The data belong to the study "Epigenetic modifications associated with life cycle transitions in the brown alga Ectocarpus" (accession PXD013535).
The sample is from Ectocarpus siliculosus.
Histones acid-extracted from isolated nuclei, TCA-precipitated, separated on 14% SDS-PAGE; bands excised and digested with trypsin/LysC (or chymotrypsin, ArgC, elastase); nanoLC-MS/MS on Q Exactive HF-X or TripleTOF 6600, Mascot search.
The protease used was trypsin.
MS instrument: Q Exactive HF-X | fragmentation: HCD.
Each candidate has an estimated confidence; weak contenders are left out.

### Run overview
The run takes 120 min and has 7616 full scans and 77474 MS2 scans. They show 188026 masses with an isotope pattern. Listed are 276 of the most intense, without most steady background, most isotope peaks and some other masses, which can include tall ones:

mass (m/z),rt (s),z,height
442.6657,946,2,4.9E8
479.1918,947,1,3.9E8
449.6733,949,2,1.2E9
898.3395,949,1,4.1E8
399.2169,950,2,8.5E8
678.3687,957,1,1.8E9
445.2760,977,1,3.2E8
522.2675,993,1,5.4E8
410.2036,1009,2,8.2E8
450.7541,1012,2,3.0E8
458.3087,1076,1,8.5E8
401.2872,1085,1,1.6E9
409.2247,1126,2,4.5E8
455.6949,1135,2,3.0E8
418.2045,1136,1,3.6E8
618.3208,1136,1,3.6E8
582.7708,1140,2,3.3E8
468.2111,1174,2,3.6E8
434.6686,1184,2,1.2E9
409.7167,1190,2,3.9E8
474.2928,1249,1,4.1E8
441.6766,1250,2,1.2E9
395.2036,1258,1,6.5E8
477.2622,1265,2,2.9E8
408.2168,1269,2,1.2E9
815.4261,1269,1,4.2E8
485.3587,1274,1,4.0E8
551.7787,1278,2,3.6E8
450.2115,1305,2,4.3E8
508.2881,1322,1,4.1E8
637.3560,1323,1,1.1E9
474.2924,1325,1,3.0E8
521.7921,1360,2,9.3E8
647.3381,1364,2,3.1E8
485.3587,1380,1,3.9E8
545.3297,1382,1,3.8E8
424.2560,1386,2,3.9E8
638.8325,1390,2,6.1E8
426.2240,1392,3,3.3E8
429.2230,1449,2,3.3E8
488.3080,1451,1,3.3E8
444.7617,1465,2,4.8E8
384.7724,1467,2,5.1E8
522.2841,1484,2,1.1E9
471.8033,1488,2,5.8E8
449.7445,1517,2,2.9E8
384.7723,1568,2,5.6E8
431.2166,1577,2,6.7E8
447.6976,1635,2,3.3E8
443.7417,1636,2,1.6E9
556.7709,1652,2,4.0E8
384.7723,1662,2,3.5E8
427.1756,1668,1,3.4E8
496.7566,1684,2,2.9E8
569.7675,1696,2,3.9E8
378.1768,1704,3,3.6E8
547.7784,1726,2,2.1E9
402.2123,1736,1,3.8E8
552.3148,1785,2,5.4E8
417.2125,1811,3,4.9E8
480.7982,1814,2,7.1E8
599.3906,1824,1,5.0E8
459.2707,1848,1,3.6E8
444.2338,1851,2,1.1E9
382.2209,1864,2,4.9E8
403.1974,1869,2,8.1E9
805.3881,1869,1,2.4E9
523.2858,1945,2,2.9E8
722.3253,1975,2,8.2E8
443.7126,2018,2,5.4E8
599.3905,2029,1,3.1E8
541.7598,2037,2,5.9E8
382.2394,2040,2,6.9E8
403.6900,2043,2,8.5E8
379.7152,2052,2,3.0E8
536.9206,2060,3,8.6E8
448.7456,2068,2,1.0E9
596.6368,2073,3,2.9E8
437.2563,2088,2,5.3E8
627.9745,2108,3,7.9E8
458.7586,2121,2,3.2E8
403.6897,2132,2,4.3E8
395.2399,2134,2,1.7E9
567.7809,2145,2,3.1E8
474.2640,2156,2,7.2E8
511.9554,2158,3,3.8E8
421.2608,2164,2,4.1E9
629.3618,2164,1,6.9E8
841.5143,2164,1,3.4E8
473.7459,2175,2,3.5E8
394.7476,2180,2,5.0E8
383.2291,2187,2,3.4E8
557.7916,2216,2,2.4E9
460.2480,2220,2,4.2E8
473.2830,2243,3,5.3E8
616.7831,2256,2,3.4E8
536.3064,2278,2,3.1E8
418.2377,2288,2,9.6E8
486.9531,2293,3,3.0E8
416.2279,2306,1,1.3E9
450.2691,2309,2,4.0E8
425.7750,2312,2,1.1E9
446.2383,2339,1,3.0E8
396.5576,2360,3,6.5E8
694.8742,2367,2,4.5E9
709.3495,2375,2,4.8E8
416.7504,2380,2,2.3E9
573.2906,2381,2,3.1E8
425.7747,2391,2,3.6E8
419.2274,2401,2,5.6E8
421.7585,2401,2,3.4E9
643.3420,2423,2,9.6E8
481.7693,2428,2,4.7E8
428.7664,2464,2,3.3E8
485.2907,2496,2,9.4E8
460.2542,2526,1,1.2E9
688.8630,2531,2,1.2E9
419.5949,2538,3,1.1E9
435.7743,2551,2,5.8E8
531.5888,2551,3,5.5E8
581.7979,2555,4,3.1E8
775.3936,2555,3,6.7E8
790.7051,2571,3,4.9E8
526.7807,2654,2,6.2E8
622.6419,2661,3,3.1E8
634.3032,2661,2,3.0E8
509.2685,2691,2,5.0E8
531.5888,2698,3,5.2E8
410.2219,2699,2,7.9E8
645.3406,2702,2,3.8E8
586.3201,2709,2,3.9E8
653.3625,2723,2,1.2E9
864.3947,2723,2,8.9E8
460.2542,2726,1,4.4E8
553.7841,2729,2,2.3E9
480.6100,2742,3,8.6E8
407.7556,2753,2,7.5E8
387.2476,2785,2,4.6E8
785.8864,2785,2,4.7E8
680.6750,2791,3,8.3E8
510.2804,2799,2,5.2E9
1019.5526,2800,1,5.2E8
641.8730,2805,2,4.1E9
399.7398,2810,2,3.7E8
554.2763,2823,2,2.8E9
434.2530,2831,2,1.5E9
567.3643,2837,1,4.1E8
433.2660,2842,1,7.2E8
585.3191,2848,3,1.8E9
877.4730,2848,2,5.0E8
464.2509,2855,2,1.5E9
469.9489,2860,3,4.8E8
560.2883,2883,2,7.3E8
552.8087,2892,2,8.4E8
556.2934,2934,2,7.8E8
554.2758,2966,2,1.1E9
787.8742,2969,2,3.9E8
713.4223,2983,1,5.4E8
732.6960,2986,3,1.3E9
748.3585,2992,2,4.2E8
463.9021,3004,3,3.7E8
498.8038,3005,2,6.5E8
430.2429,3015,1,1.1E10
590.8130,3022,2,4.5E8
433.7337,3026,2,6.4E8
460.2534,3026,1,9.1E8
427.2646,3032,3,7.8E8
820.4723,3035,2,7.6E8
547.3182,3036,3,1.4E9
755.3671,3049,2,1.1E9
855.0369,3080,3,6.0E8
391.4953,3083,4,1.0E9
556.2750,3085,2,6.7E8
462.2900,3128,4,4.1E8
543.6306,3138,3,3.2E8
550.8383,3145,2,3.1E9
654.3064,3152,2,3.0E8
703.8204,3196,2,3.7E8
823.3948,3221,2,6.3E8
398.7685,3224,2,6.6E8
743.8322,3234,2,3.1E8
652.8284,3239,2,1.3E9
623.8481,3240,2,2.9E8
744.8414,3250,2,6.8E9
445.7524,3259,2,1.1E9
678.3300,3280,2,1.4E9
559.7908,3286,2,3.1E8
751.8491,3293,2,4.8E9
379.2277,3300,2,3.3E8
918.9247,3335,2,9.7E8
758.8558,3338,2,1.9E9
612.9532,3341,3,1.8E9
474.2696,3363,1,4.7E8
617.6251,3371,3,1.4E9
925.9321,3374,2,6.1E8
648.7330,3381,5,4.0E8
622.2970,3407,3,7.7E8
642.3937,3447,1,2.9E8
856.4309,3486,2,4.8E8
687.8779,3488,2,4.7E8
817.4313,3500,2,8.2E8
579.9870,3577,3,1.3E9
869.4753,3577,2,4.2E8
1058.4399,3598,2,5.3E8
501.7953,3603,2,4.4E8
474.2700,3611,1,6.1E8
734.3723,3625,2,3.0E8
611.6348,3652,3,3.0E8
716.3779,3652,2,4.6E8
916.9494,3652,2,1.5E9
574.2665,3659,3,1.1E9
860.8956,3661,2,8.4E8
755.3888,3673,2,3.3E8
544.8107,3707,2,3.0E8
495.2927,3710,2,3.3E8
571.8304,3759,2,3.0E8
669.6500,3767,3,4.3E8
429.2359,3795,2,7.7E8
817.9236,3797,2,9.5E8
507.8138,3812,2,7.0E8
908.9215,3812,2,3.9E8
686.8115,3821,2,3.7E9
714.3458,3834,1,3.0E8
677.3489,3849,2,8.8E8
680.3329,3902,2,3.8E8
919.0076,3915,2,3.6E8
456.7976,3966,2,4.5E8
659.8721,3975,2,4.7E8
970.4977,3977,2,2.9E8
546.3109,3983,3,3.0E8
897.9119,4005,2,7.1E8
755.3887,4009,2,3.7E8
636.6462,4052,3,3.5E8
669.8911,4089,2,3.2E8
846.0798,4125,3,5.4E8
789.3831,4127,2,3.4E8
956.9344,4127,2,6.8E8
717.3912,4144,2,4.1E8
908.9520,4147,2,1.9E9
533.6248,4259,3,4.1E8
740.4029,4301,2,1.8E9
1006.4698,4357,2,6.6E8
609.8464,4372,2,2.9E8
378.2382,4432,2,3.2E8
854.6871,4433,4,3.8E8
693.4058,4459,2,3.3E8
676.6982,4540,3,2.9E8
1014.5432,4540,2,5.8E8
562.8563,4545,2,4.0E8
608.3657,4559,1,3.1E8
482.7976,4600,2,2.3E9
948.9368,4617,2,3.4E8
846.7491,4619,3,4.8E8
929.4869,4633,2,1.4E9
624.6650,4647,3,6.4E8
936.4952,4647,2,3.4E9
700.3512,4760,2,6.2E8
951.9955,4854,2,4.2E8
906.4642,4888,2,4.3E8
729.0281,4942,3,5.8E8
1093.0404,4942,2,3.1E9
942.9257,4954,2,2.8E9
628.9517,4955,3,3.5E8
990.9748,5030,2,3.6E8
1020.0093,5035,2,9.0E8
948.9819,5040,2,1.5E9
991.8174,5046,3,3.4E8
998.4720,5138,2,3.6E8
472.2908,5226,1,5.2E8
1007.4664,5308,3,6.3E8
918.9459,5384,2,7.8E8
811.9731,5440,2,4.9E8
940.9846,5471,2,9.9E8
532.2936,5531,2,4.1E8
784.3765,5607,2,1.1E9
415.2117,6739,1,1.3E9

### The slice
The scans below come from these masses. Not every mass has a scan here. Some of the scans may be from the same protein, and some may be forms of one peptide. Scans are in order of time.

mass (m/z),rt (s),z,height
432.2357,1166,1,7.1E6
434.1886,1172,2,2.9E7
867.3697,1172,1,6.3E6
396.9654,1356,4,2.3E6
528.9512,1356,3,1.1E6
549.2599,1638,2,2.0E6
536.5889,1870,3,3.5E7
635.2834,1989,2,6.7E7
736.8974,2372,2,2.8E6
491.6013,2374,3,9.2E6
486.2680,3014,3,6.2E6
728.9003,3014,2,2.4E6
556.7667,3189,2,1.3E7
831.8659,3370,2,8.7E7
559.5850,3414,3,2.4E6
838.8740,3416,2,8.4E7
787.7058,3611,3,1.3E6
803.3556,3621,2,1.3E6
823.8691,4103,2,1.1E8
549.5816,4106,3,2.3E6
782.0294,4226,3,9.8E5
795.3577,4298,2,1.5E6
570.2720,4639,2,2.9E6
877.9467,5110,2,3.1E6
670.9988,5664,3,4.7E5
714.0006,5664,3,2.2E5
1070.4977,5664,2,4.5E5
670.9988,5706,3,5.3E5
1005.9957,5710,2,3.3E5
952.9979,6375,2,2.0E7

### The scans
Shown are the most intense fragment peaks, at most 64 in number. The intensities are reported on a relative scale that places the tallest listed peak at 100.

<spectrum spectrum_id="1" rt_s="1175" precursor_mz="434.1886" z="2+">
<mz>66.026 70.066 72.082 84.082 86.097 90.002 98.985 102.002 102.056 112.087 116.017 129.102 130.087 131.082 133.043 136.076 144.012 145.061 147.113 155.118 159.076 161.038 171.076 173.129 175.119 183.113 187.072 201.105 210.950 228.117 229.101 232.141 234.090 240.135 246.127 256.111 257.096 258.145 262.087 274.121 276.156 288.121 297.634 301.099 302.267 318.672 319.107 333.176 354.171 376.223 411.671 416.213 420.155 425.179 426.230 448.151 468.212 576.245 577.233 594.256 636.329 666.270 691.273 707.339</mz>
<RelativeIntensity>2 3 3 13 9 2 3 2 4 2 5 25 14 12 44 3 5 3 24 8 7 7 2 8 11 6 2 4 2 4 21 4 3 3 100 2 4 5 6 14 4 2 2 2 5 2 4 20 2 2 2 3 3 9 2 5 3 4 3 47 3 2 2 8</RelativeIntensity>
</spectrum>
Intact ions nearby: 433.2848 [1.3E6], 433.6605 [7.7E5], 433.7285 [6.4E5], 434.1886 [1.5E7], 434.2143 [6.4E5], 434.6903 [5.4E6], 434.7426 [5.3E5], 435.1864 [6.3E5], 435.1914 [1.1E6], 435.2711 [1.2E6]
ID: C[Carbamidomethyl]LC[Carbamidomethyl]TGEK 99%
Source protein: Peptidyl-prolyl cis-trans isomerase (Esi_0014_0052, D8LET8)
Assignments:
147.113  y1
276.156  y2
333.176  y3
594.256  y5
297.634  y5^2
707.339  y6
354.171  y6^2
274.121  b2
129.102  y1-H2O
130.087  y1-NH3
258.145  y2-H2O
416.213  y4-H2O
576.245  y5-H2O
577.233  y5-NH3
256.111  b2-H2O
133.043  a1
246.127  a2
425.179  precursor-H2O^2
131.082  int(TG-CO)
159.076  int(TG)
187.072  int(GE)
234.090  int(C[Carbamidomethyl]T-CO)
262.087  int(C[Carbamidomethyl]T)
288.121  int(TGE)
301.099  int(C[Carbamidomethyl]TG-H2O)
319.107  int(C[Carbamidomethyl]TG)
448.151  int(C[Carbamidomethyl]TGE)
84.082  imm. K-NH3
86.097  imm. L/I
102.056  imm. E

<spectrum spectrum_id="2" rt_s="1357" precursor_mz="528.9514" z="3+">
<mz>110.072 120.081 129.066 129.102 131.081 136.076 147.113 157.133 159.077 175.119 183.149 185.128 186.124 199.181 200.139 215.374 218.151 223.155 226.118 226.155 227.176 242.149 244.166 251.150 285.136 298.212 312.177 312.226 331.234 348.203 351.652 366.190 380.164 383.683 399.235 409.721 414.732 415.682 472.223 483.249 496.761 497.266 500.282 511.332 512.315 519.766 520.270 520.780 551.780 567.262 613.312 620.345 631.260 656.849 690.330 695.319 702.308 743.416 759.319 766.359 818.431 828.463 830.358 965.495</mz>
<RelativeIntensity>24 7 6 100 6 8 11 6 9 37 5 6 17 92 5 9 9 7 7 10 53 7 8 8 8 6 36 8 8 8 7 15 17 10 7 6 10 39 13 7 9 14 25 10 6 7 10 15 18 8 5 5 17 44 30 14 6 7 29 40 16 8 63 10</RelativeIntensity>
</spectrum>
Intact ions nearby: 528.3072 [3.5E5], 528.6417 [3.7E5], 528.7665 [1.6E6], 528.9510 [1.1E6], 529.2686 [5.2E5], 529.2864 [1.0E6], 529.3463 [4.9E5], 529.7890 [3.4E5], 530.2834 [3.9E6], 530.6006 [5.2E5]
ID: SGKPLHFKGSSFHR 99%
Source protein: Peptidyl-prolyl cis-trans isomerase (Esi_0014_0052, D8LET8)
Assignments:
175.119  y1
312.177  y2
690.330  y6
818.431  y7
409.721  y7^2
965.495  y8
483.249  y8^2
551.780  y9^2
656.849  y11^2
242.149  b5^2
620.345  b6
348.203  int(PLH)
110.072  imm. H
120.081  imm. F
Probable co-eluting peptide: LLAGAGM[Oxidation]DHR, charge 2, m/z 528.77; its peaks: b2 227.176, b3 298.212, y5 631.260, y7 759.319, y8 830.358

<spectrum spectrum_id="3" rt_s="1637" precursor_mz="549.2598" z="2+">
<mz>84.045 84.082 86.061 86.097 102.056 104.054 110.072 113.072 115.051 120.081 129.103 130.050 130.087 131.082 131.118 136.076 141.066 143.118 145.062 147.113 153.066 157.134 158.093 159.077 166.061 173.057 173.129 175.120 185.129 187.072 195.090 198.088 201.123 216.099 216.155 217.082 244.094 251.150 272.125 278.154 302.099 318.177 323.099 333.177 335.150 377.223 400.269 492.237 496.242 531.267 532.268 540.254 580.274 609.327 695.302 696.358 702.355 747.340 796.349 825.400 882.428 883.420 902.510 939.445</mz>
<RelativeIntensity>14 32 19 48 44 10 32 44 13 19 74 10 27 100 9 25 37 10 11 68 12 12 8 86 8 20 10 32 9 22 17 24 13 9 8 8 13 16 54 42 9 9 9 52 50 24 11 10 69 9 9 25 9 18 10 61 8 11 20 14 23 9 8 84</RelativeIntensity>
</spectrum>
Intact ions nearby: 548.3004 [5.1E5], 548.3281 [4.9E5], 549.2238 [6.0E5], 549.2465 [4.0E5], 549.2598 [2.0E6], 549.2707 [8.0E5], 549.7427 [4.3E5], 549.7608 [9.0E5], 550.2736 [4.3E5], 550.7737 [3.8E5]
ID: GTGGESIYGEK 99%
Source protein: Peptidyl-prolyl cis-trans isomerase (Esi_0014_0052, D8LET8)
Assignments:
147.113  y1
333.177  y3
496.242  y4
609.327  y5
696.358  y6
825.400  y7
882.428  y8
939.445  y9
159.077  b2
216.099  b3
129.103  y1-H2O
130.087  y1-NH3
141.066  b2-H2O
198.088  b3-H2O
747.340  b8-H2O
131.082  a2
540.254  precursor-H2O^2
115.051  int(GG)
173.129  int(SI-CO)
187.072  int(GE)
201.123  int(SI)
217.082  int(ES)
244.094  int(GGE)
84.045  imm. E-H2O
84.082  imm. K-NH3
86.097  imm. L/I
102.056  imm. E
136.076  imm. Y

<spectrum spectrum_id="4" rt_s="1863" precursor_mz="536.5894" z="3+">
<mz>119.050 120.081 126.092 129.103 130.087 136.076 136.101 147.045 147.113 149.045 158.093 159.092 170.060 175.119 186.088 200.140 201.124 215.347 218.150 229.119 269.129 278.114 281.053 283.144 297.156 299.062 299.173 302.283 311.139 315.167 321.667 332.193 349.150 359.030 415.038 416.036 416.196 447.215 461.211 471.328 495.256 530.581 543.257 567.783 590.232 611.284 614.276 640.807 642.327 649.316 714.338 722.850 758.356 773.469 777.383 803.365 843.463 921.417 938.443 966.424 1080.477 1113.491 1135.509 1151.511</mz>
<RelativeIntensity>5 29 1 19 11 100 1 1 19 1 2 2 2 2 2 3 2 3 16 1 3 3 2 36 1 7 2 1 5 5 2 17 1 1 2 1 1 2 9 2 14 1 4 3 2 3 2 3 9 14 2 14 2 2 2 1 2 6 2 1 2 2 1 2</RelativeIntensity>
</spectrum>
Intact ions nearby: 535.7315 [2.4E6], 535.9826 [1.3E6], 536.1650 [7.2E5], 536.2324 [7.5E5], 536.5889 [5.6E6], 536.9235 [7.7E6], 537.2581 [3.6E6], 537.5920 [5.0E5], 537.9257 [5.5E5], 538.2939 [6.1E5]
ID: no confident match

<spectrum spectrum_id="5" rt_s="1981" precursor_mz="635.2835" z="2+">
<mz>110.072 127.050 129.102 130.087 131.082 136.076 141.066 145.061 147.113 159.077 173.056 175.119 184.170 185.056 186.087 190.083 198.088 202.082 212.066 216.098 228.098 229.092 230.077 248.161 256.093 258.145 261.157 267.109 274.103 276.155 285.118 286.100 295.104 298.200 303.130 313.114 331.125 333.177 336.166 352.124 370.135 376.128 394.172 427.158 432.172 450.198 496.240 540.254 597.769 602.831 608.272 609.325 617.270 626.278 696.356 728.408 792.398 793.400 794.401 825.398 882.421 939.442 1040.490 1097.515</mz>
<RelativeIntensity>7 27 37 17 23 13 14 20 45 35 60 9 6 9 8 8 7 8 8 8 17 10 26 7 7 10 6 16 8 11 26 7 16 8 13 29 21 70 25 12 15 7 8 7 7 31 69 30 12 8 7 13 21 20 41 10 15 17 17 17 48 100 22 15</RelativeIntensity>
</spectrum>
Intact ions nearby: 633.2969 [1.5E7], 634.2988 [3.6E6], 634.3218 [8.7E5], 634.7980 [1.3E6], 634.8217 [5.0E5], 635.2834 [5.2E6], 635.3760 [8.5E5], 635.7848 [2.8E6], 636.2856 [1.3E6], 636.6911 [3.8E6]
Relative to scan 3, the neutral mass is about 172.05 Da heavier. The peaks in common include scan 3's y1, y3, y4, y5, y6, y7, y8 and y9. Shifted by that mass: scan 3's b2 to 331.125 (b4 here).
ID: GN[Deamidated]GTGGESIYGEK 95%
Source protein: Peptidyl-prolyl cis-trans isomerase (Esi_0014_0052, D8LET8)
Assignments:
147.113  y1
276.155  y2
333.177  y3
496.240  y4
609.325  y5
696.356  y6
825.398  y7
882.421  y8
939.442  y9
1040.490  y10
1097.515  y11
173.056  b2
230.077  b3
331.125  b4
129.102  y1-H2O
130.087  y1-NH3
258.145  y2-H2O
540.254  y11-H2O^2
597.769  y12-H2O^2
212.066  b3-H2O
313.114  b4-H2O
370.135  b5-H2O
427.158  b6-H2O
145.061  a2
202.082  a3
303.130  a4
626.278  precursor-H2O^2
131.082  int(GT-CO)
141.066  int(GT-H2O)
159.077  int(GT)
198.088  int(GTG-H2O)
216.098  int(GTG)
256.093  int(N[Deamidated]GT-H2O)
274.103  int(N[Deamidated]GT)
136.076  imm. Y

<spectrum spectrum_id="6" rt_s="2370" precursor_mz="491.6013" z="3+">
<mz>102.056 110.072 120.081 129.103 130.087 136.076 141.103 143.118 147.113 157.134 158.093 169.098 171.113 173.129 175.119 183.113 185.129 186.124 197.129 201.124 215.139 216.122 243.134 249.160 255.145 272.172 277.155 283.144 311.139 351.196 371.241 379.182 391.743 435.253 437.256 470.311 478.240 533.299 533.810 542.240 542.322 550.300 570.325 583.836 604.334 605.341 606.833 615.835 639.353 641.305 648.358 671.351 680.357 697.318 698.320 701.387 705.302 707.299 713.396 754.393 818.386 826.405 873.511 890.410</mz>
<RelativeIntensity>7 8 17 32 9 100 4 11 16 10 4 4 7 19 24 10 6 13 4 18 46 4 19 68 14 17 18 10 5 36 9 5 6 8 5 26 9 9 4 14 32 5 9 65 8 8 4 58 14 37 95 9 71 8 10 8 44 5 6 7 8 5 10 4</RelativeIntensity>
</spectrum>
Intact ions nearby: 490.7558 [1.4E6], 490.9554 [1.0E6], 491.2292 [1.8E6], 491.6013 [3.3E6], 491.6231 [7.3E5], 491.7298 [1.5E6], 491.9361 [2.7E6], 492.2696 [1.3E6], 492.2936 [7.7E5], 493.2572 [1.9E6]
ID: IEM[Oxidation]TLRQDVVPR 99%
Source protein: Peptidyl-prolyl cis-trans isomerase (Esi_0014_0052, D8LET8)
Assignments:
175.119  y1
272.172  y2
371.241  y3
186.124  y3^2
470.311  y4
713.396  y6
435.253  y7^2
542.322  y9^2
615.835  y10^2
680.357  y11^2
243.134  b2
158.093  y1-NH3
255.145  y2-NH3
533.810  y9-NH3^2
583.836  y10-CH4SO^2
606.833  y10-H2O^2
648.358  y11-CH4SO^2
671.351  y11-H2O^2
215.139  a2
102.056  imm. E

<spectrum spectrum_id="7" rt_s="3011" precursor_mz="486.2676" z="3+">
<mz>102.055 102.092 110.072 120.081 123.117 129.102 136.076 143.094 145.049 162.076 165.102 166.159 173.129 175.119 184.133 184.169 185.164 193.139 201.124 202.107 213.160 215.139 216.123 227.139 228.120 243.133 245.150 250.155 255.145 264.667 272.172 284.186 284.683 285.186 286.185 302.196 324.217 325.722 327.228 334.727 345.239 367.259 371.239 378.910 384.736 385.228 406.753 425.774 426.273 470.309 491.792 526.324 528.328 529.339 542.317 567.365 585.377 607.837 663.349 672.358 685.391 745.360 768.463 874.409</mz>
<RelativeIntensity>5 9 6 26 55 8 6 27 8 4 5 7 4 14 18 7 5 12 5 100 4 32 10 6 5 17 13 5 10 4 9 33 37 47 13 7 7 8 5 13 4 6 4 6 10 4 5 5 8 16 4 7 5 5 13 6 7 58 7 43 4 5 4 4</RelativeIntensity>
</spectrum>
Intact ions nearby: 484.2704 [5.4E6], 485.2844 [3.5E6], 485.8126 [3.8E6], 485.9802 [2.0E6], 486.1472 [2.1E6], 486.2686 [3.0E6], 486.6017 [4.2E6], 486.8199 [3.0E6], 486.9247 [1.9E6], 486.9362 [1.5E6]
Relative to scan 6, the neutral mass is about 16.00 Da lighter. The peaks in common include that scan's b2, y1, y2, y3, y4 and y9^2. Moved by the same mass, divided by the ion's charge: that scan's y10^2 to 607.837, y11^2 to 672.358.
ID: IEMTLRQDVVPR 99%
Source protein: Peptidyl-prolyl cis-trans isomerase (Esi_0014_0052, D8LET8)
Assignments:
175.119  y1
272.172  y2
371.239  y3
470.309  y4
491.792  y8^2
542.317  y9^2
607.837  y10^2
672.358  y11^2
243.133  b2
255.145  y2-NH3
663.349  y11-H2O^2
215.139  a2
102.055  imm. E

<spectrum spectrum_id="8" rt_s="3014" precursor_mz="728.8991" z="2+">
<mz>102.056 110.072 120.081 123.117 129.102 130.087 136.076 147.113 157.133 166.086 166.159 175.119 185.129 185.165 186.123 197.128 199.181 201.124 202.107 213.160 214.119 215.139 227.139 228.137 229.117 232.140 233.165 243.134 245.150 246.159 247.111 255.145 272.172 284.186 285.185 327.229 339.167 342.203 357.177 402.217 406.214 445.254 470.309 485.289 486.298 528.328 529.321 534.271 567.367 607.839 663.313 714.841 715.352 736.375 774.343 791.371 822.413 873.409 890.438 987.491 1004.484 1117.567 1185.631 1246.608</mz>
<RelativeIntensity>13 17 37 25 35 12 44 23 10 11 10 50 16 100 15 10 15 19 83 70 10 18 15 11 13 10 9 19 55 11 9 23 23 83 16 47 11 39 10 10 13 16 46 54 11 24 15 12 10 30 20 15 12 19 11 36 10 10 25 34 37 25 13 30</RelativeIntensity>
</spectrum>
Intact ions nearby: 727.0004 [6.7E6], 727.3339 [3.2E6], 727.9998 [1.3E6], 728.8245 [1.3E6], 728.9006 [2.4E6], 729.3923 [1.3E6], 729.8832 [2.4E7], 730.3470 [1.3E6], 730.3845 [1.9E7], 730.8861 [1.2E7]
Same neutral mass as scan 7, at another charge and at about the same time. Shared peaks include scan 7's b2, y1, y2, y4 and y10^2.
ID: IEMTLRQDVVPR 90%
Source protein: Peptidyl-prolyl cis-trans isomerase (Esi_0014_0052, D8LET8)
Assignments:
175.119  y1
272.172  y2
470.309  y4
607.839  y10^2
243.134  b2
987.491  b8
1185.631  b10
255.145  y2-NH3
215.139  a2
102.056  imm. E
Probable co-eluting peptide: LVELNVQEQC[Carbamidomethyl]VK, charge 2, m/z 729.89; its peaks: y1 147.113, b2 213.160, b3 342.203, y3 406.214, y4 534.271, y5 663.313, y6 791.371, y7 890.438, y8 1004.484, y9 1117.567, y10 1246.608

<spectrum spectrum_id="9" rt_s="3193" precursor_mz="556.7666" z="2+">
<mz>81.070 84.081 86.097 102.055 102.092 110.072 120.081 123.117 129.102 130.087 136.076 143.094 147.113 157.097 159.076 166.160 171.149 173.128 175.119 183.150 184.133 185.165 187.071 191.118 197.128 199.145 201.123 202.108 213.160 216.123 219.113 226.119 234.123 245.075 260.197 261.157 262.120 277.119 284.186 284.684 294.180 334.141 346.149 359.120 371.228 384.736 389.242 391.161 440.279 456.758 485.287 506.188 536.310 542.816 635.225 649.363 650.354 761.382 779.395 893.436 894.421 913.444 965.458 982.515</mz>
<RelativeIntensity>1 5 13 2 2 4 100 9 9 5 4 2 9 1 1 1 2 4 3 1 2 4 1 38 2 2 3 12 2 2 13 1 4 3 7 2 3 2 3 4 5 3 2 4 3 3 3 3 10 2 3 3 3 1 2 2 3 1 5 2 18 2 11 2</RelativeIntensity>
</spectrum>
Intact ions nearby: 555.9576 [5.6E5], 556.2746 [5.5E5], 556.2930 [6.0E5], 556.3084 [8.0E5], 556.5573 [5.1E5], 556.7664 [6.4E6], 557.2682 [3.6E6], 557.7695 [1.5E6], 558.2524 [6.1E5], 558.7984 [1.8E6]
ID: FADENFQ[Deamidated]LK 98%
Source protein: Peptidyl-prolyl cis-trans isomerase (Esi_0014_0052, D8LET8)
Assignments:
147.113  y1
260.197  y2
389.242  y3
536.310  y4
650.354  y5
779.395  y6
894.421  y7
965.458  y8
219.113  b2
334.141  b3
129.102  y1-H2O
130.087  y1-NH3
371.228  y3-H2O
761.382  y6-H2O
191.118  a2
159.076  int(AD-CO)
187.071  int(AD)
234.123  int(NF-CO)
245.075  int(DE)
262.120  int(NF)
277.119  int(FQ[Deamidated])
359.120  int(DEN)
391.161  int(ENF)
506.188  int(DENF)
84.081  imm. K-NH3
86.097  imm. L/I
102.055  imm. E
120.081  imm. F

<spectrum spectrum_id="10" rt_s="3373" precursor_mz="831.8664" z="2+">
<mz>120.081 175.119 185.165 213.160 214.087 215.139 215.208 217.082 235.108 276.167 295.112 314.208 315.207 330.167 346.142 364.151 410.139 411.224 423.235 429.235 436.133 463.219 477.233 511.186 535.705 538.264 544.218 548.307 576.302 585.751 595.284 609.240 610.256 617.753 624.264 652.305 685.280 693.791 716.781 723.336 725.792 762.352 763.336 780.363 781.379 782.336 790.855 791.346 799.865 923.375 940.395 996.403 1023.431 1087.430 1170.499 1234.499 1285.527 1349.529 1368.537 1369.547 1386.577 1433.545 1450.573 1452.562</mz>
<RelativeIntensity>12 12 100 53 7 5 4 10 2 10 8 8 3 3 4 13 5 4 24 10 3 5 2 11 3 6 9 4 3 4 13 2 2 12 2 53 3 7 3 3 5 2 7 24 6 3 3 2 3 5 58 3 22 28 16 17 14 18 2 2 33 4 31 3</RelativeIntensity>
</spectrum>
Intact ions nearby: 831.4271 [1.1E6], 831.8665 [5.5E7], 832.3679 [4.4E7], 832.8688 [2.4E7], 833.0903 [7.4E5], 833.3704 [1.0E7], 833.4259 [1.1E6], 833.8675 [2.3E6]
ID: VITDFM[Oxidation]C[Carbamidomethyl]QGGDFTR 99%
Source protein: Peptidyl-prolyl cis-trans isomerase (Esi_0014_0052, D8LET8)
Assignments:
175.119  y1
276.167  y2
423.235  y3
538.264  y4
595.284  y5
652.305  y6
780.363  y7
940.395  y8
1087.430  y9
544.218  y9^2
1234.499  y10
617.753  y10^2
1349.529  y11
1450.573  y12
725.792  y12^2
782.336  y13^2
213.160  b2
314.208  b3
429.235  b4
576.302  b5
723.336  b6
762.352  y7-H2O
763.336  y7-NH3
923.375  y8-NH3
1023.431  y9-CH4SO
535.705  y9-NH3^2
1170.499  y10-CH4SO
585.751  y10-CH4SO^2
609.240  y10-NH3^2
1285.527  y11-CH4SO
1386.577  y12-CH4SO
1433.545  y12-NH3
693.791  y12-CH4SO^2
716.781  y12-H2O^2
411.224  b4-H2O
1369.547  b12-H2O
185.165  a2
548.307  a5
799.865  precursor-CH4SO^2
215.139  int(IT)
217.082  int(TD)
295.112  int(FM[Oxidation])
330.167  int(ITD)
346.142  int(TDF-H2O)
364.151  int(TDF)
410.139  int(DFM[Oxidation])
436.133  int(M[Oxidation]C[Carbamidomethyl]Q)
477.233  int(ITDF)
511.186  int(TDFM[Oxidation])
120.081  imm. F

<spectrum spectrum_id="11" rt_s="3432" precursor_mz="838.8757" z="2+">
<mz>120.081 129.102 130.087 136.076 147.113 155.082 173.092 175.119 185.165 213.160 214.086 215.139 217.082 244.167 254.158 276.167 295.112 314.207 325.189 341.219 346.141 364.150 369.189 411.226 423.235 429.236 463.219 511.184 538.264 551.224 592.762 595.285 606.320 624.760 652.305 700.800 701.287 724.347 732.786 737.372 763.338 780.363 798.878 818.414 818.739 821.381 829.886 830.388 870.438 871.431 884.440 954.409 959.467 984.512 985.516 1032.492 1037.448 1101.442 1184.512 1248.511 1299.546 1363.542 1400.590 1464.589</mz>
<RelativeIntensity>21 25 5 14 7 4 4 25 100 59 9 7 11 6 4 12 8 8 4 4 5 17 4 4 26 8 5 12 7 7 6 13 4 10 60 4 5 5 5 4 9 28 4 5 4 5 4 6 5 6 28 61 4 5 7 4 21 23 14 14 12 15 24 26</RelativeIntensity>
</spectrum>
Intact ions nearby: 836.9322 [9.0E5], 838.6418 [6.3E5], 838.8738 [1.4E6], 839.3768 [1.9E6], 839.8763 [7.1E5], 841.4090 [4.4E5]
Compared with scan 10, the neutral mass is about 14.02 Da heavier. Recurring here: that scan's b4, y1, y2, y3, y4, y5, y6 and y7. Shifted by that mass, divided by the ion's charge: scan 10's y8 to 954.409, y9 to 1101.442, y9^2 to 551.224, y10 to 1248.511, y10^2 to 624.760.
ID: VITDFM[Oxidation]C[Propionamide]QGGDFTR 90%
Source protein: Peptidyl-prolyl cis-trans isomerase (Esi_0014_0052, D8LET8)
Assignments:
175.119  y1
276.167  y2
423.235  y3
538.264  y4
595.285  y5
652.305  y6
780.363  y7
954.409  y8
1101.442  y9
551.224  y9^2
1248.511  y10
624.760  y10^2
1363.542  y11
1464.589  y12
213.160  b2
314.207  b3
429.236  b4
763.338  y7-NH3
1037.448  y9-CH4SO
1184.512  y10-CH4SO
592.762  y10-CH4SO^2
1299.546  y11-CH4SO
1400.590  y12-CH4SO
411.226  b4-H2O
185.165  a2
215.139  int(IT)
217.082  int(TD)
295.112  int(FM[Oxidation])
346.141  int(TDF-H2O)
364.150  int(TDF)
511.184  int(TDFM[Oxidation])
120.081  imm. F

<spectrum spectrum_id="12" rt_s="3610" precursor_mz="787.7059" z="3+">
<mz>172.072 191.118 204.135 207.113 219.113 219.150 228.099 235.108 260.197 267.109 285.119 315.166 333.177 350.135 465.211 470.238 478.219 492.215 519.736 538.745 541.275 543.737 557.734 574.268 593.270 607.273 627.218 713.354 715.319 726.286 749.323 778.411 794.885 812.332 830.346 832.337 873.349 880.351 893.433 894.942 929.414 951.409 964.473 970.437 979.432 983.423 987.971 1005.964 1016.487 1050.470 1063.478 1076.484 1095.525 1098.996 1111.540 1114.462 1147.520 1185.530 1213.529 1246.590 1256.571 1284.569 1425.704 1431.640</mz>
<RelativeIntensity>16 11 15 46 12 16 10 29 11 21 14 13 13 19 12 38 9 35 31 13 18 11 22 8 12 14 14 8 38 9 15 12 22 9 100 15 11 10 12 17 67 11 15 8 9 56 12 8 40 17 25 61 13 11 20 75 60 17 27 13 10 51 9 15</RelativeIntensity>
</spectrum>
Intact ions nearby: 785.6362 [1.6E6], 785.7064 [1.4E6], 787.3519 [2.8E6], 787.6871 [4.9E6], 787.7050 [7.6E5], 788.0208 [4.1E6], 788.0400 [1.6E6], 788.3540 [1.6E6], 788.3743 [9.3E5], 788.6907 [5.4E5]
ID: GNGTGGESIYGEKFADENFQLK 99%
Source protein: Peptidyl-prolyl cis-trans isomerase (Esi_0014_0052, D8LET8)
Assignments:
260.197  y2
778.411  y6
893.433  y7
964.473  y8
1111.540  y9
1425.704  y12
713.354  y12^2
794.885  y13^2
894.942  y15^2
987.971  y17^2
1016.487  y18^2
1095.525  y20^2
172.072  b2
1098.996  b21-H2O^2

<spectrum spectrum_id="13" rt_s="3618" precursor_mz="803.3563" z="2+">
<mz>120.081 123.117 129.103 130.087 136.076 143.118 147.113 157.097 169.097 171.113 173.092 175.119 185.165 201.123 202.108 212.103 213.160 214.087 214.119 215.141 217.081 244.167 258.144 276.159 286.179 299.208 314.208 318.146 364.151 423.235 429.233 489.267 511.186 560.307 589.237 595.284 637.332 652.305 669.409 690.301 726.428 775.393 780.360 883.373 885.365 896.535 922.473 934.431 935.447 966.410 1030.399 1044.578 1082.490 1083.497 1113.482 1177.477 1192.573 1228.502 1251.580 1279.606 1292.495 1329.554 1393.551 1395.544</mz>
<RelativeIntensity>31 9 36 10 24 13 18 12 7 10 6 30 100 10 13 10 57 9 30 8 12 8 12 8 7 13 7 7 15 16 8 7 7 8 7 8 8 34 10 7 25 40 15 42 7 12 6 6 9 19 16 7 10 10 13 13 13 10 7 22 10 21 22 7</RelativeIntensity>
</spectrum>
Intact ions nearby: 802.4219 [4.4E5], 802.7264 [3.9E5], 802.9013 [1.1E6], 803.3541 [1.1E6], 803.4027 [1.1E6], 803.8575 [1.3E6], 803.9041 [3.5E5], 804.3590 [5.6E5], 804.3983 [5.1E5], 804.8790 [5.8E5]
Compared with scan 10, this peptide measures about 57.02 Da lighter. Shared peaks include that scan's b2, b3, b4, y1, y3, y5, y6 and y7. Moved by the same mass, divided by the ion's charge: that scan's y8 to 883.373, y9 to 1030.399, y10 to 1177.477, y10^2 to 589.237, y11 to 1292.495.
ID: VITDFM[Oxidation]CQGGDFTR 99%
Source protein: Peptidyl-prolyl cis-trans isomerase (Esi_0014_0052, D8LET8)
Assignments:
175.119  y1
423.235  y3
595.284  y5
652.305  y6
780.360  y7
883.373  y8
1030.399  y9
1177.477  y10
589.237  y10^2
1292.495  y11
1393.551  y12
213.160  b2
314.208  b3
429.233  b4
966.410  y9-CH4SO
1113.482  y10-CH4SO
1228.502  y11-CH4SO
1329.554  y12-CH4SO
185.165  a2
217.081  int(TD)
364.151  int(TDF)
511.186  int(TDFM[Oxidation])
120.081  imm. F

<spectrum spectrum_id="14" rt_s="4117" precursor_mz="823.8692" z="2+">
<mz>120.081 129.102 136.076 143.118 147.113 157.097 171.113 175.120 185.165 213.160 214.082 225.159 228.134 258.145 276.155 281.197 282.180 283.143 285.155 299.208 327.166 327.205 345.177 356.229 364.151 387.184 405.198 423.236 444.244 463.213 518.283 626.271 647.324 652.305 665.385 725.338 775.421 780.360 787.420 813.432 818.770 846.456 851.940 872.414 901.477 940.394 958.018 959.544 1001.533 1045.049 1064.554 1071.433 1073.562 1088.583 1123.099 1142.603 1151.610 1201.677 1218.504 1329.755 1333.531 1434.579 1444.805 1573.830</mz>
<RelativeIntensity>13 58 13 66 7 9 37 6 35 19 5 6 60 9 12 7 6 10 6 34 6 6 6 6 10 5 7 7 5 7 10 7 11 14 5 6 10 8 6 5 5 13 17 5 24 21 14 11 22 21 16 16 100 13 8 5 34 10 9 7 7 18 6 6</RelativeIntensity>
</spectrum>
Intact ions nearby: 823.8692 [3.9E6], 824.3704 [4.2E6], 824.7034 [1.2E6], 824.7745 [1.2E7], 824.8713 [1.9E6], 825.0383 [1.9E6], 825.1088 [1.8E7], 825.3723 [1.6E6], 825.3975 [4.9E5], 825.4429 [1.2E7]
Against scan 10, the neutral mass is about 15.99 Da lighter. The peaks in common include scan 10's b2, y1, y3, y6, y7 and y8. Moved by the same mass: that scan's y9 to 1071.433, y10 to 1218.504, y11 to 1333.531, y12 to 1434.579.
ID: VITDFMC[Carbamidomethyl]QGGDFTR 99%
Source protein: Peptidyl-prolyl cis-trans isomerase (Esi_0014_0052, D8LET8)
Assignments:
175.120  y1
423.236  y3
652.305  y6
780.360  y7
940.394  y8
1071.433  y9
1218.504  y10
1333.531  y11
1434.579  y12
213.160  b2
185.165  a2
120.081  imm. F
Probable co-eluting peptide: GLGVGSSLVEEDKLELAKELEEK, charge 3, m/z 824.77; its peaks: y1 147.113, b2 171.113, b3 228.134, y2 276.155, b4 327.205, y3 405.198, y4 518.283, y5 647.324, y6 775.421, y7 846.456, y8 959.544, y9 1088.583, y11 1329.755, y13 1573.830

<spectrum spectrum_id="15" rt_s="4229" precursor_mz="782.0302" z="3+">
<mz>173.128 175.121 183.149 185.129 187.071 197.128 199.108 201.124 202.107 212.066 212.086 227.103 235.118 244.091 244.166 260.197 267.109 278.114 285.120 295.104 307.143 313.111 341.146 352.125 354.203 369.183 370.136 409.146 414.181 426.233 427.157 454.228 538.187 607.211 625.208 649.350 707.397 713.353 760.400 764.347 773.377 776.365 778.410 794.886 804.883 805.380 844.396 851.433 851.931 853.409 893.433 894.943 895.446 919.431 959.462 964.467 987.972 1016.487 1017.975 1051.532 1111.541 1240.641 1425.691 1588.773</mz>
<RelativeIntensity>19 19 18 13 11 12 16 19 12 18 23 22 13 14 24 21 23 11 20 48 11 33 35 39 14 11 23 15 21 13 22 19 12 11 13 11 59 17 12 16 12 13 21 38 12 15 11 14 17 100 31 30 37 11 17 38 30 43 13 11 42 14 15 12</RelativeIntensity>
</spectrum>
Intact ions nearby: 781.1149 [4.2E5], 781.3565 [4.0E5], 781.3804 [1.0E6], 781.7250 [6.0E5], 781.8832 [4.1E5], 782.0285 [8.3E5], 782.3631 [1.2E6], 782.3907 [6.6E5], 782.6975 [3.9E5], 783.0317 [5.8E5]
Compared with scan 12, this peptide measures about 17.03 Da lighter. The peaks in common include that scan's y8, y9, y12, y12^2, y13^2, y15^2, y17^2 and y18^2.
ID: GN[Ammonia-loss]GTGGESIYGEKFADENFQLK 70%; else none of these 30%
Source protein: Peptidyl-prolyl cis-trans isomerase (Esi_0014_0052, D8LET8), if the peptide is right
Assignments:
260.197  y2
778.410  y6
893.433  y7
964.467  y8
1111.541  y9
1425.691  y12
713.353  y12^2
1588.773  y13
794.886  y13^2
851.433  y14^2
894.943  y15^2
959.462  y16^2
987.972  y17^2
1016.487  y18^2
212.066  b3
313.111  b4
370.136  b5
427.157  b6
760.400  y6-H2O
295.104  b4-H2O
352.125  b5-H2O
409.146  b6-H2O
538.187  b7-H2O
285.120  a4
173.128  int(SI-CO)
187.071  int(GE)
201.124  int(SI)
244.091  int(EN)
851.931  y14^2 M+1
895.446  y15^2 M+1

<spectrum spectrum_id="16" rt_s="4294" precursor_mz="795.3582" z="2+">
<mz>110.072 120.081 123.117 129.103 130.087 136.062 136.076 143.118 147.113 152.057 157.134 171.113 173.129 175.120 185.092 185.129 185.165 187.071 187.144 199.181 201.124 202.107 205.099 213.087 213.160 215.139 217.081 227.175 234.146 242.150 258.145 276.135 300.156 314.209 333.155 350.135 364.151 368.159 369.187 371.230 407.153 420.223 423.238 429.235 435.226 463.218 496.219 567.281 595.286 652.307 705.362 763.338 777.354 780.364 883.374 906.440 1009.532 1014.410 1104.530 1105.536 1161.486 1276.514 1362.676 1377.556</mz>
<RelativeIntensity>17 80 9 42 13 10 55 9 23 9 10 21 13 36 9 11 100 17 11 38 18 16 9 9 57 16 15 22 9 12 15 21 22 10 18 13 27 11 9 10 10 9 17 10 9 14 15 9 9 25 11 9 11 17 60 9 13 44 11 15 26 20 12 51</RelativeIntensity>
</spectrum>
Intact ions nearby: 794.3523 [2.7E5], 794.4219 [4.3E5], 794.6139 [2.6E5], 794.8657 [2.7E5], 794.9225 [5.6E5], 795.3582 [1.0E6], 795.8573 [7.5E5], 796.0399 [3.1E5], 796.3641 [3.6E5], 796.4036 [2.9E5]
Relative to scan 14, the neutral mass is about 57.02 Da lighter. The peaks in common include that scan's b2, y1, y3, y6 and y7. Shifted by that mass: scan 14's y8 to 883.374, y9 to 1014.410, y10 to 1161.486, y11 to 1276.514, y12 to 1377.556.
ID: VITDFMCQGGDFTR 99%
Source protein: Peptidyl-prolyl cis-trans isomerase (Esi_0014_0052, D8LET8)
Assignments:
175.120  y1
423.238  y3
595.286  y5
652.307  y6
780.364  y7
883.374  y8
1014.410  y9
1161.486  y10
1276.514  y11
1377.556  y12
213.160  b2
314.209  b3
429.235  b4
763.338  y7-NH3
185.165  a2
187.144  int(IT-CO)
215.139  int(IT)
217.081  int(TD)
364.151  int(TDF)
120.081  imm. F

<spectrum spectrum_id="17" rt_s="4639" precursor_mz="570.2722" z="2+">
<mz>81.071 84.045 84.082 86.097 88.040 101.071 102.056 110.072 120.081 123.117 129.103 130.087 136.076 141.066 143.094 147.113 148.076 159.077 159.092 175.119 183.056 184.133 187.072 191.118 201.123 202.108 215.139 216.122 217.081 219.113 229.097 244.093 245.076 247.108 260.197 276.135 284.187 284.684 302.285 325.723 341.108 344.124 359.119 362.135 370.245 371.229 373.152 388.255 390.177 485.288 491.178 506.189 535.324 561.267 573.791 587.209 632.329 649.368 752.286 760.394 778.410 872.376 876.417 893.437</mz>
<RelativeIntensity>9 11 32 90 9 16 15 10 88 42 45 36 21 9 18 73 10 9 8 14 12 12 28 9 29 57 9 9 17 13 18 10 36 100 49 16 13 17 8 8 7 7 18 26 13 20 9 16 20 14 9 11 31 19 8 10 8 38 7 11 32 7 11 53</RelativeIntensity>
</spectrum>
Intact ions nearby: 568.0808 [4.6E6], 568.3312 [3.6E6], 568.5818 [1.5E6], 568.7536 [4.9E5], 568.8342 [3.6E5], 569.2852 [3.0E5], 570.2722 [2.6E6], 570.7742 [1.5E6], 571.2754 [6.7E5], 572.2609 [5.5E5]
Against scan 12, this peptide measures about 1221.57 Da lighter. Recurring here: scan 12's y2, y6 and y7.
ID: [Formyl]-FADENFQLK 85%; else none of these 15%
Source protein: Peptidyl-prolyl cis-trans isomerase (Esi_0014_0052, D8LET8)
Assignments:
147.113  y1
260.197  y2
388.255  y3
535.324  y4
649.368  y5
778.410  y6
893.437  y7
247.108  b2
362.135  b3
491.178  b4
752.286  b6
129.103  y1-H2O
130.087  y1-NH3
370.245  y3-H2O
371.229  y3-NH3
760.394  y6-H2O
876.417  y7-NH3
229.097  b2-H2O
344.124  b3-H2O
587.209  b5-H2O
148.076  a1
219.113  a2
561.267  precursor-H2O^2
159.077  int(AD-CO)
187.072  int(AD)
217.081  int(DE-CO)
244.093  int(EN)
245.076  int(DE)
276.135  int(FQ)
341.108  int(DEN-H2O)
359.119  int(DEN)
390.177  int(NFQ)
506.189  int(DENF)
84.045  imm. E-H2O
84.082  imm. K-NH3
86.097  imm. L/I
88.040  imm. D
101.071  imm. Q
102.056  imm. E
120.081  imm. F

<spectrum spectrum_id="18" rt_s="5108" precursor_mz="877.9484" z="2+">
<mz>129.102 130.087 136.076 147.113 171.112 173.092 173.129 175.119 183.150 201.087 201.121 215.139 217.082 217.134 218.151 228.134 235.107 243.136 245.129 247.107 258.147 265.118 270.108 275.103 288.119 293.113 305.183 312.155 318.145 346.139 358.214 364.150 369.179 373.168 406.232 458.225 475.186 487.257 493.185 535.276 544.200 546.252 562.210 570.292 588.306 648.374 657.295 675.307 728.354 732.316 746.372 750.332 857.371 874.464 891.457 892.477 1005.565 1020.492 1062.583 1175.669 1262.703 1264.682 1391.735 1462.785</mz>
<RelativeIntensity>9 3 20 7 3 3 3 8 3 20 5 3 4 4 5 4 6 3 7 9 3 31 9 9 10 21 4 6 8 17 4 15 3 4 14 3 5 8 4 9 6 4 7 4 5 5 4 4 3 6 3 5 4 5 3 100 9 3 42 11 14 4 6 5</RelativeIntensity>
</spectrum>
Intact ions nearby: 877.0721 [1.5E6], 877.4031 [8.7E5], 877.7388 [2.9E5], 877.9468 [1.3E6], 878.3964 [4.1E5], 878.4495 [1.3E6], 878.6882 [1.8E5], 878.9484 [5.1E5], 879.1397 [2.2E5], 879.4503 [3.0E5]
ID: EYAESLGIPFLETSAK 99%
Source protein: Rab1A, RAB family GTPase (Rab1A, D7G118)
Assignments:
147.113  y1
218.151  y2
305.183  y3
406.232  y4
535.276  y5
892.477  y8
1005.565  y9
1062.583  y10
1175.669  y11
1262.703  y12
1391.735  y13
1462.785  y14
293.113  b2
364.150  b3
750.332  b7
129.102  y1-H2O
130.087  y1-NH3
201.121  y2-NH3
874.464  y8-H2O
275.103  b2-H2O
346.139  b3-H2O
475.186  b4-H2O
562.210  b5-H2O
675.307  b6-H2O
732.316  b7-H2O
265.118  a2
171.112  int(LG)
173.092  int(AE-CO)
201.087  int(AE)
215.139  int(LE-CO)
217.082  int(ES)
217.134  int(PF-CO)
235.107  int(YA)
243.136  int(LE)
245.129  int(PF)
258.147  int(SLG)
270.108  int(AES-H2O)
288.119  int(AES)
358.214  int(IPF)
487.257  int(PFLE)
588.306  int(PFLET)
136.076  imm. Y

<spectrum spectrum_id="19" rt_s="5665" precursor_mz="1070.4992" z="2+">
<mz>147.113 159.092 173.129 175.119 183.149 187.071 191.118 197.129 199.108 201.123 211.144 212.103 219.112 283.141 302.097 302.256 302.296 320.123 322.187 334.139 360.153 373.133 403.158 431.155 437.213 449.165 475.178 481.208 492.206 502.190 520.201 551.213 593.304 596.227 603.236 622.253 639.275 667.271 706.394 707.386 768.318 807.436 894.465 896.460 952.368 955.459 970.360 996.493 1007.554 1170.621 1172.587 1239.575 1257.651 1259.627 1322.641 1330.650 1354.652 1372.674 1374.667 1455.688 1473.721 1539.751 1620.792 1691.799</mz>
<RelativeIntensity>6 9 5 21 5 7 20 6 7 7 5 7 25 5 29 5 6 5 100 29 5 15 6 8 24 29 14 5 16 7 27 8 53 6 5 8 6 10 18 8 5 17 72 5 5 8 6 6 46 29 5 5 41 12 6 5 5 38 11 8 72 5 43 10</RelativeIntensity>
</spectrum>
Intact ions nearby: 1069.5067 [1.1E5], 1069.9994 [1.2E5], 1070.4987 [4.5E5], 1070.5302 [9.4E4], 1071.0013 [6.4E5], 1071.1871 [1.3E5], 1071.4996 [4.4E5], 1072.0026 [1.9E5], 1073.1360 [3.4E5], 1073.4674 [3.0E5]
ID: FADDAFTDSYISTIGVDFR 99%
Source protein: Rab1A, RAB family GTPase (Rab1A, D7G118)
Assignments:
175.119  y1
322.187  y2
437.213  y3
593.304  y5
706.394  y6
807.436  y7
894.465  y8
1007.554  y9
1170.621  y10
1257.651  y11
1372.674  y12
1473.721  y13
1620.792  y14
219.112  b2
334.139  b3
449.165  b4
520.201  b5
667.271  b6
768.318  b7
1354.652  y12-H2O
431.155  b4-H2O
502.190  b5-H2O
952.368  b9-H2O
191.118  a2
492.206  a5
639.275  a6
173.129  int(IS-CO)
187.071  int(AD)
201.123  int(IS)
302.097  int(ADD)
373.133  int(ADDA)

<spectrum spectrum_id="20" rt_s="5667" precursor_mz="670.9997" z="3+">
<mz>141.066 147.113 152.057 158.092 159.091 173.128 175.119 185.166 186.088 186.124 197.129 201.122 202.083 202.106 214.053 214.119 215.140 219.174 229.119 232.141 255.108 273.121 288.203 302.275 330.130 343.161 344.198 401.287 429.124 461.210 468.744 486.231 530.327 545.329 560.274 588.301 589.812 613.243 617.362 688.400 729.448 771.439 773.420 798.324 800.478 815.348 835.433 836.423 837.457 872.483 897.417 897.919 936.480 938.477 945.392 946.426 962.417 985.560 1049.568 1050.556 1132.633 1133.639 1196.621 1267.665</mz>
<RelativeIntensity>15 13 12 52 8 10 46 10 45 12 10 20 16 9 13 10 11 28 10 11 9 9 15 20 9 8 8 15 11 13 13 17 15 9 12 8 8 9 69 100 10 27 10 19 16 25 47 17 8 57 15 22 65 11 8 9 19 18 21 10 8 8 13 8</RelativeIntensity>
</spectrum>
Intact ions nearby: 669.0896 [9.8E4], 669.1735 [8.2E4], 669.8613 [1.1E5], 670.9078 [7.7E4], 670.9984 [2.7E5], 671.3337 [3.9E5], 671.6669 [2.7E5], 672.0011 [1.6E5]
ID: NASNVEEAFLTM[Oxidation]ASELIR 99%
Source protein: Rab1A, RAB family GTPase (Rab1A, D7G118)
Assignments:
175.119  y1
288.203  y2
401.287  y3
530.327  y4
617.362  y5
688.400  y6
835.433  y7
936.480  y8
468.744  y8^2
1049.568  y9
1196.621  y10
1267.665  y11
186.088  b2
273.121  b3
486.231  b5
815.348  b8
962.417  b9
771.439  y7-CH4SO
872.483  y8-CH4SO
985.560  y9-CH4SO
1132.633  y10-CH4SO
589.812  y10-H2O^2
255.108  b3-H2O
798.324  b8-NH3
945.392  b9-NH3
158.092  a2
186.124  int(NV-CO)
197.129  int(LT-H2O)
201.122  int(VE-CO)
202.083  int(SN)
214.119  int(NV)
215.140  int(LT)
229.119  int(VE)
330.130  int(EEA)
343.161  int(NVE)
1133.639  y10-CH4SO M+1

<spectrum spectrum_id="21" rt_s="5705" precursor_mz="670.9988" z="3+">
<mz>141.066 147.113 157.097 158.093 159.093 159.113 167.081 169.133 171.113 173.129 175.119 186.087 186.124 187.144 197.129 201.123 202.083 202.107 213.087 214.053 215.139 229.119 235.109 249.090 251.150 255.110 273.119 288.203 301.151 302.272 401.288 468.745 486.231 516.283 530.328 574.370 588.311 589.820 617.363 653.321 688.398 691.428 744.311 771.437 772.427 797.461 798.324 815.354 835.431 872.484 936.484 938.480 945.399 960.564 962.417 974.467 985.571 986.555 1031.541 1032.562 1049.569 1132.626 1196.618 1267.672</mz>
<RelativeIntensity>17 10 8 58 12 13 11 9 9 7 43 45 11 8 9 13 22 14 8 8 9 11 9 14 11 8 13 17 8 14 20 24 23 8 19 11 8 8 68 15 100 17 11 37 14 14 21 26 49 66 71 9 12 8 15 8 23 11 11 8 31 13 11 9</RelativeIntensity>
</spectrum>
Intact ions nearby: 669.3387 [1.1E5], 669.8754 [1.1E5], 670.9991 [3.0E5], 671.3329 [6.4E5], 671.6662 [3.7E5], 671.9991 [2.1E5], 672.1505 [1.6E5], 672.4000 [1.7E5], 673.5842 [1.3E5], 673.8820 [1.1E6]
Same precursor as scan 20. Shared peaks include that scan's y4, y5, y6, y7, y8, y8^2, y9 and y11.
ID: NASNVEEAFLTM[Oxidation]ASELIR 99%
Source protein: Rab1A, RAB family GTPase (Rab1A, D7G118)
Assignments:
175.119  y1
288.203  y2
401.288  y3
530.328  y4
617.363  y5
688.398  y6
835.431  y7
936.484  y8
468.745  y8^2
1049.569  y9
1267.672  y11
186.087  b2
273.119  b3
486.231  b5
744.311  b7
815.354  b8
962.417  b9
771.437  y7-CH4SO
872.484  y8-CH4SO
985.571  y9-CH4SO
516.283  y9-H2O^2
589.820  y10-H2O^2
255.110  b3-H2O
798.324  b8-NH3
945.399  b9-NH3
158.093  a2
187.144  int(LT-CO)
197.129  int(LT-H2O)
201.123  int(VE-CO)
202.083  int(SN)
215.139  int(LT)
229.119  int(VE)
249.090  int(TM[Oxidation])
301.151  int(SNV)

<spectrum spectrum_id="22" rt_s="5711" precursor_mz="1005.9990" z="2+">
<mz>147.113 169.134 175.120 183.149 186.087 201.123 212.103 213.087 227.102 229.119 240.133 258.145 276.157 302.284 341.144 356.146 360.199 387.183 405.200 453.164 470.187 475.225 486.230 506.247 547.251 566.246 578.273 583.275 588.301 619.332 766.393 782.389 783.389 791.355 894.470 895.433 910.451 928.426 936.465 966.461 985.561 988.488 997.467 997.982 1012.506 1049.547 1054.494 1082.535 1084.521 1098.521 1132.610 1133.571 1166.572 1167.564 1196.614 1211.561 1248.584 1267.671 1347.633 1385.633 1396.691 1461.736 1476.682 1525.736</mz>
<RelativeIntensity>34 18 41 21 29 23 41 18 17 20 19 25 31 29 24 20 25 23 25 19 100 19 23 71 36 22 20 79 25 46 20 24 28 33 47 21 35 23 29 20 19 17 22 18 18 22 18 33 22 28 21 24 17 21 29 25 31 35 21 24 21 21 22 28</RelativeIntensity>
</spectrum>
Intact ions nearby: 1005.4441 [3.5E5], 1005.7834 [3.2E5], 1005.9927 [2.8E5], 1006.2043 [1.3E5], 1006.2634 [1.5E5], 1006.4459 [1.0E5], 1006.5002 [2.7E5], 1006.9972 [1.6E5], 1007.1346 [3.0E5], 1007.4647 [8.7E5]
Same neutral mass as scan 20, in a different charge state. The peaks in common include that scan's b2, b5, y1, y8, y9, y10 and y11.
ID: NASNVEEAFLTM[Oxidation]ASELIR 90%
Source protein: Rab1A, RAB family GTPase (Rab1A, D7G118)
Assignments:
175.120  y1
936.465  y8
1049.547  y9
1196.614  y10
1267.671  y11
1396.691  y12
1525.736  y13
186.087  b2
486.230  b5
985.561  y9-CH4SO
1461.736  y13-CH4SO
997.467  precursor-NH3^2

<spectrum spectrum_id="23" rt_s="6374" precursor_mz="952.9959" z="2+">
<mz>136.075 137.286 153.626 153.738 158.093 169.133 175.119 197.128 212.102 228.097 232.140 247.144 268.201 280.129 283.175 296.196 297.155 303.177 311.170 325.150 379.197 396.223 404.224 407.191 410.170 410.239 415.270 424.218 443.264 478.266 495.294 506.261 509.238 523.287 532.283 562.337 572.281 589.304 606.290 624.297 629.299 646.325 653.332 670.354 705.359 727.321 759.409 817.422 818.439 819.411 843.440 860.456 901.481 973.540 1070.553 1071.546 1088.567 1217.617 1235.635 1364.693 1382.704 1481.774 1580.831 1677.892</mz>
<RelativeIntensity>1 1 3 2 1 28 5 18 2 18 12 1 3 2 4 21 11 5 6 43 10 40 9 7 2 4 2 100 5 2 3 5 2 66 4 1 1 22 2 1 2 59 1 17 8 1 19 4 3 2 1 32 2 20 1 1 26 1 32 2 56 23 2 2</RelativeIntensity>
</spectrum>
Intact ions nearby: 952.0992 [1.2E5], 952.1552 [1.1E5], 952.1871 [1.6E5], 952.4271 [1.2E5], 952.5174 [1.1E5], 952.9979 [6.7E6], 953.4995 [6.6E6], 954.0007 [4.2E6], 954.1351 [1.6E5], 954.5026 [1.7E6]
ID: [Acetyl]-ANPVVFFDITIGGQTAGR 99%
Source protein: Peptidyl-prolyl cis-trans isomerase (Esi_0014_0052, D8LET8)
Assignments:
175.119  y1
232.140  y2
303.177  y3
404.224  y4
532.283  y5
589.304  y6
646.325  y7
759.409  y8
860.456  y9
973.540  y10
1088.567  y11
1235.635  y12
1382.704  y13
1481.774  y14
1580.831  y15
1677.892  y16
228.097  b2
325.150  b3
424.218  b4
523.287  b5
670.354  b6
817.422  b7
158.093  y1-NH3
572.281  y6-NH3
629.299  y7-NH3
478.266  y10-H2O^2
1070.553  y11-H2O
1071.546  y11-NH3
1217.617  y12-H2O
1364.693  y13-H2O
407.191  b4-NH3
506.261  b5-NH3
653.332  b6-NH3
297.155  a3
396.223  a4
495.294  a5
169.133  int(PV-CO)
197.128  int(PV)
212.102  int(NP)
247.144  int(VF)
296.196  int(PVV)
311.170  int(NPV)
410.170  int(FFD)
410.239  int(NPVV)
443.264  int(PVVF)
509.238  int(VFFD)
705.359  int(PVVFFD)

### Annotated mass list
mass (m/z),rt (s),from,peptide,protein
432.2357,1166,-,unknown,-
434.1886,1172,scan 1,C[Carbamidomethyl]LC[Carbamidomethyl]TGEK,Peptidyl-prolyl cis-trans isomerase (D8LET8)
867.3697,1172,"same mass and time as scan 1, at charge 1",C[Carbamidomethyl]LC[Carbamidomethyl]TGEK,Peptidyl-prolyl cis-trans isomerase (D8LET8)
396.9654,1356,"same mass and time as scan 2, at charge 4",SGKPLHFKGSSFHR,Peptidyl-prolyl cis-trans isomerase (D8LET8)
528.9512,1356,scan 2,SGKPLHFKGSSFHR,Peptidyl-prolyl cis-trans isomerase (D8LET8)
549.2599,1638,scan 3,GTGGESIYGEK,Peptidyl-prolyl cis-trans isomerase (D8LET8)
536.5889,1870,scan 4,unknown,-
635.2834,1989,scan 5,GN[Deamidated]GTGGESIYGEK,Peptidyl-prolyl cis-trans isomerase (D8LET8)
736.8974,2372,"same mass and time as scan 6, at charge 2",IEM[Oxidation]TLRQDVVPR,Peptidyl-prolyl cis-trans isomerase (D8LET8)
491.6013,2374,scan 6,IEM[Oxidation]TLRQDVVPR,Peptidyl-prolyl cis-trans isomerase (D8LET8)
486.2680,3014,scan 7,IEMTLRQDVVPR,Peptidyl-prolyl cis-trans isomerase (D8LET8)
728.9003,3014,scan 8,IEMTLRQDVVPR,Peptidyl-prolyl cis-trans isomerase (D8LET8)
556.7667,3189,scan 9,FADENFQ[Deamidated]LK,Peptidyl-prolyl cis-trans isomerase (D8LET8)
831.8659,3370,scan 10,VITDFM[Oxidation]C[Carbamidomethyl]QGGDFTR,Peptidyl-prolyl cis-trans isomerase (D8LET8)
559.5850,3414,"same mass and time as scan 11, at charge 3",VITDFM[Oxidation]C[Propionamide]QGGDFTR,Peptidyl-prolyl cis-trans isomerase (D8LET8)
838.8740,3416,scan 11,VITDFM[Oxidation]C[Propionamide]QGGDFTR,Peptidyl-prolyl cis-trans isomerase (D8LET8)
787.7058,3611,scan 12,GNGTGGESIYGEKFADENFQLK,Peptidyl-prolyl cis-trans isomerase (D8LET8)
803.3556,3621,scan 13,VITDFM[Oxidation]CQGGDFTR,Peptidyl-prolyl cis-trans isomerase (D8LET8)
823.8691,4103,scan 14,VITDFMC[Carbamidomethyl]QGGDFTR,Peptidyl-prolyl cis-trans isomerase (D8LET8)
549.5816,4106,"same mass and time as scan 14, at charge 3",VITDFMC[Carbamidomethyl]QGGDFTR,Peptidyl-prolyl cis-trans isomerase (D8LET8)
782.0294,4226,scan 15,GN[Ammonia-loss]GTGGESIYGEKFADENFQLK (uncertain),"Peptidyl-prolyl cis-trans isomerase (D8LET8), if the peptide is right"
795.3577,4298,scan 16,VITDFMCQGGDFTR,Peptidyl-prolyl cis-trans isomerase (D8LET8)
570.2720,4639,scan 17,[Formyl]-FADENFQLK,Peptidyl-prolyl cis-trans isomerase (D8LET8)
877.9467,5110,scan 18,EYAESLGIPFLETSAK,Rab1A
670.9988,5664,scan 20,NASNVEEAFLTM[Oxidation]ASELIR,Rab1A
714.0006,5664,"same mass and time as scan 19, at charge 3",FADDAFTDSYISTIGVDFR,Rab1A
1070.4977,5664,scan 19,FADDAFTDSYISTIGVDFR,Rab1A
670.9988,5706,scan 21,NASNVEEAFLTM[Oxidation]ASELIR,Rab1A
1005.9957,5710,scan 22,NASNVEEAFLTM[Oxidation]ASELIR,Rab1A
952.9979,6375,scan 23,[Acetyl]-ANPVVFFDITIGGQTAGR,Peptidyl-prolyl cis-trans isomerase (D8LET8)

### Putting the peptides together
- Scans 1, 2, 3, 5, 6, 7, 8, 9, 10, 11, 12, 13, 14, 16, 17 and 23: 9 peptides of Peptidyl-prolyl cis-trans isomerase (Esi_0014_0052, D8LET8). These scans cover residues 2-31, 38-44 and 49-98 of its 172 residues. Scan 15 may belong here too.
- Scans 18, 19, 20, 21 and 22: 3 peptides of Rab1A, RAB family GTPase (Rab1A, D7G118). These scans cover residues 29-47 and 138-171 of its 202 residues.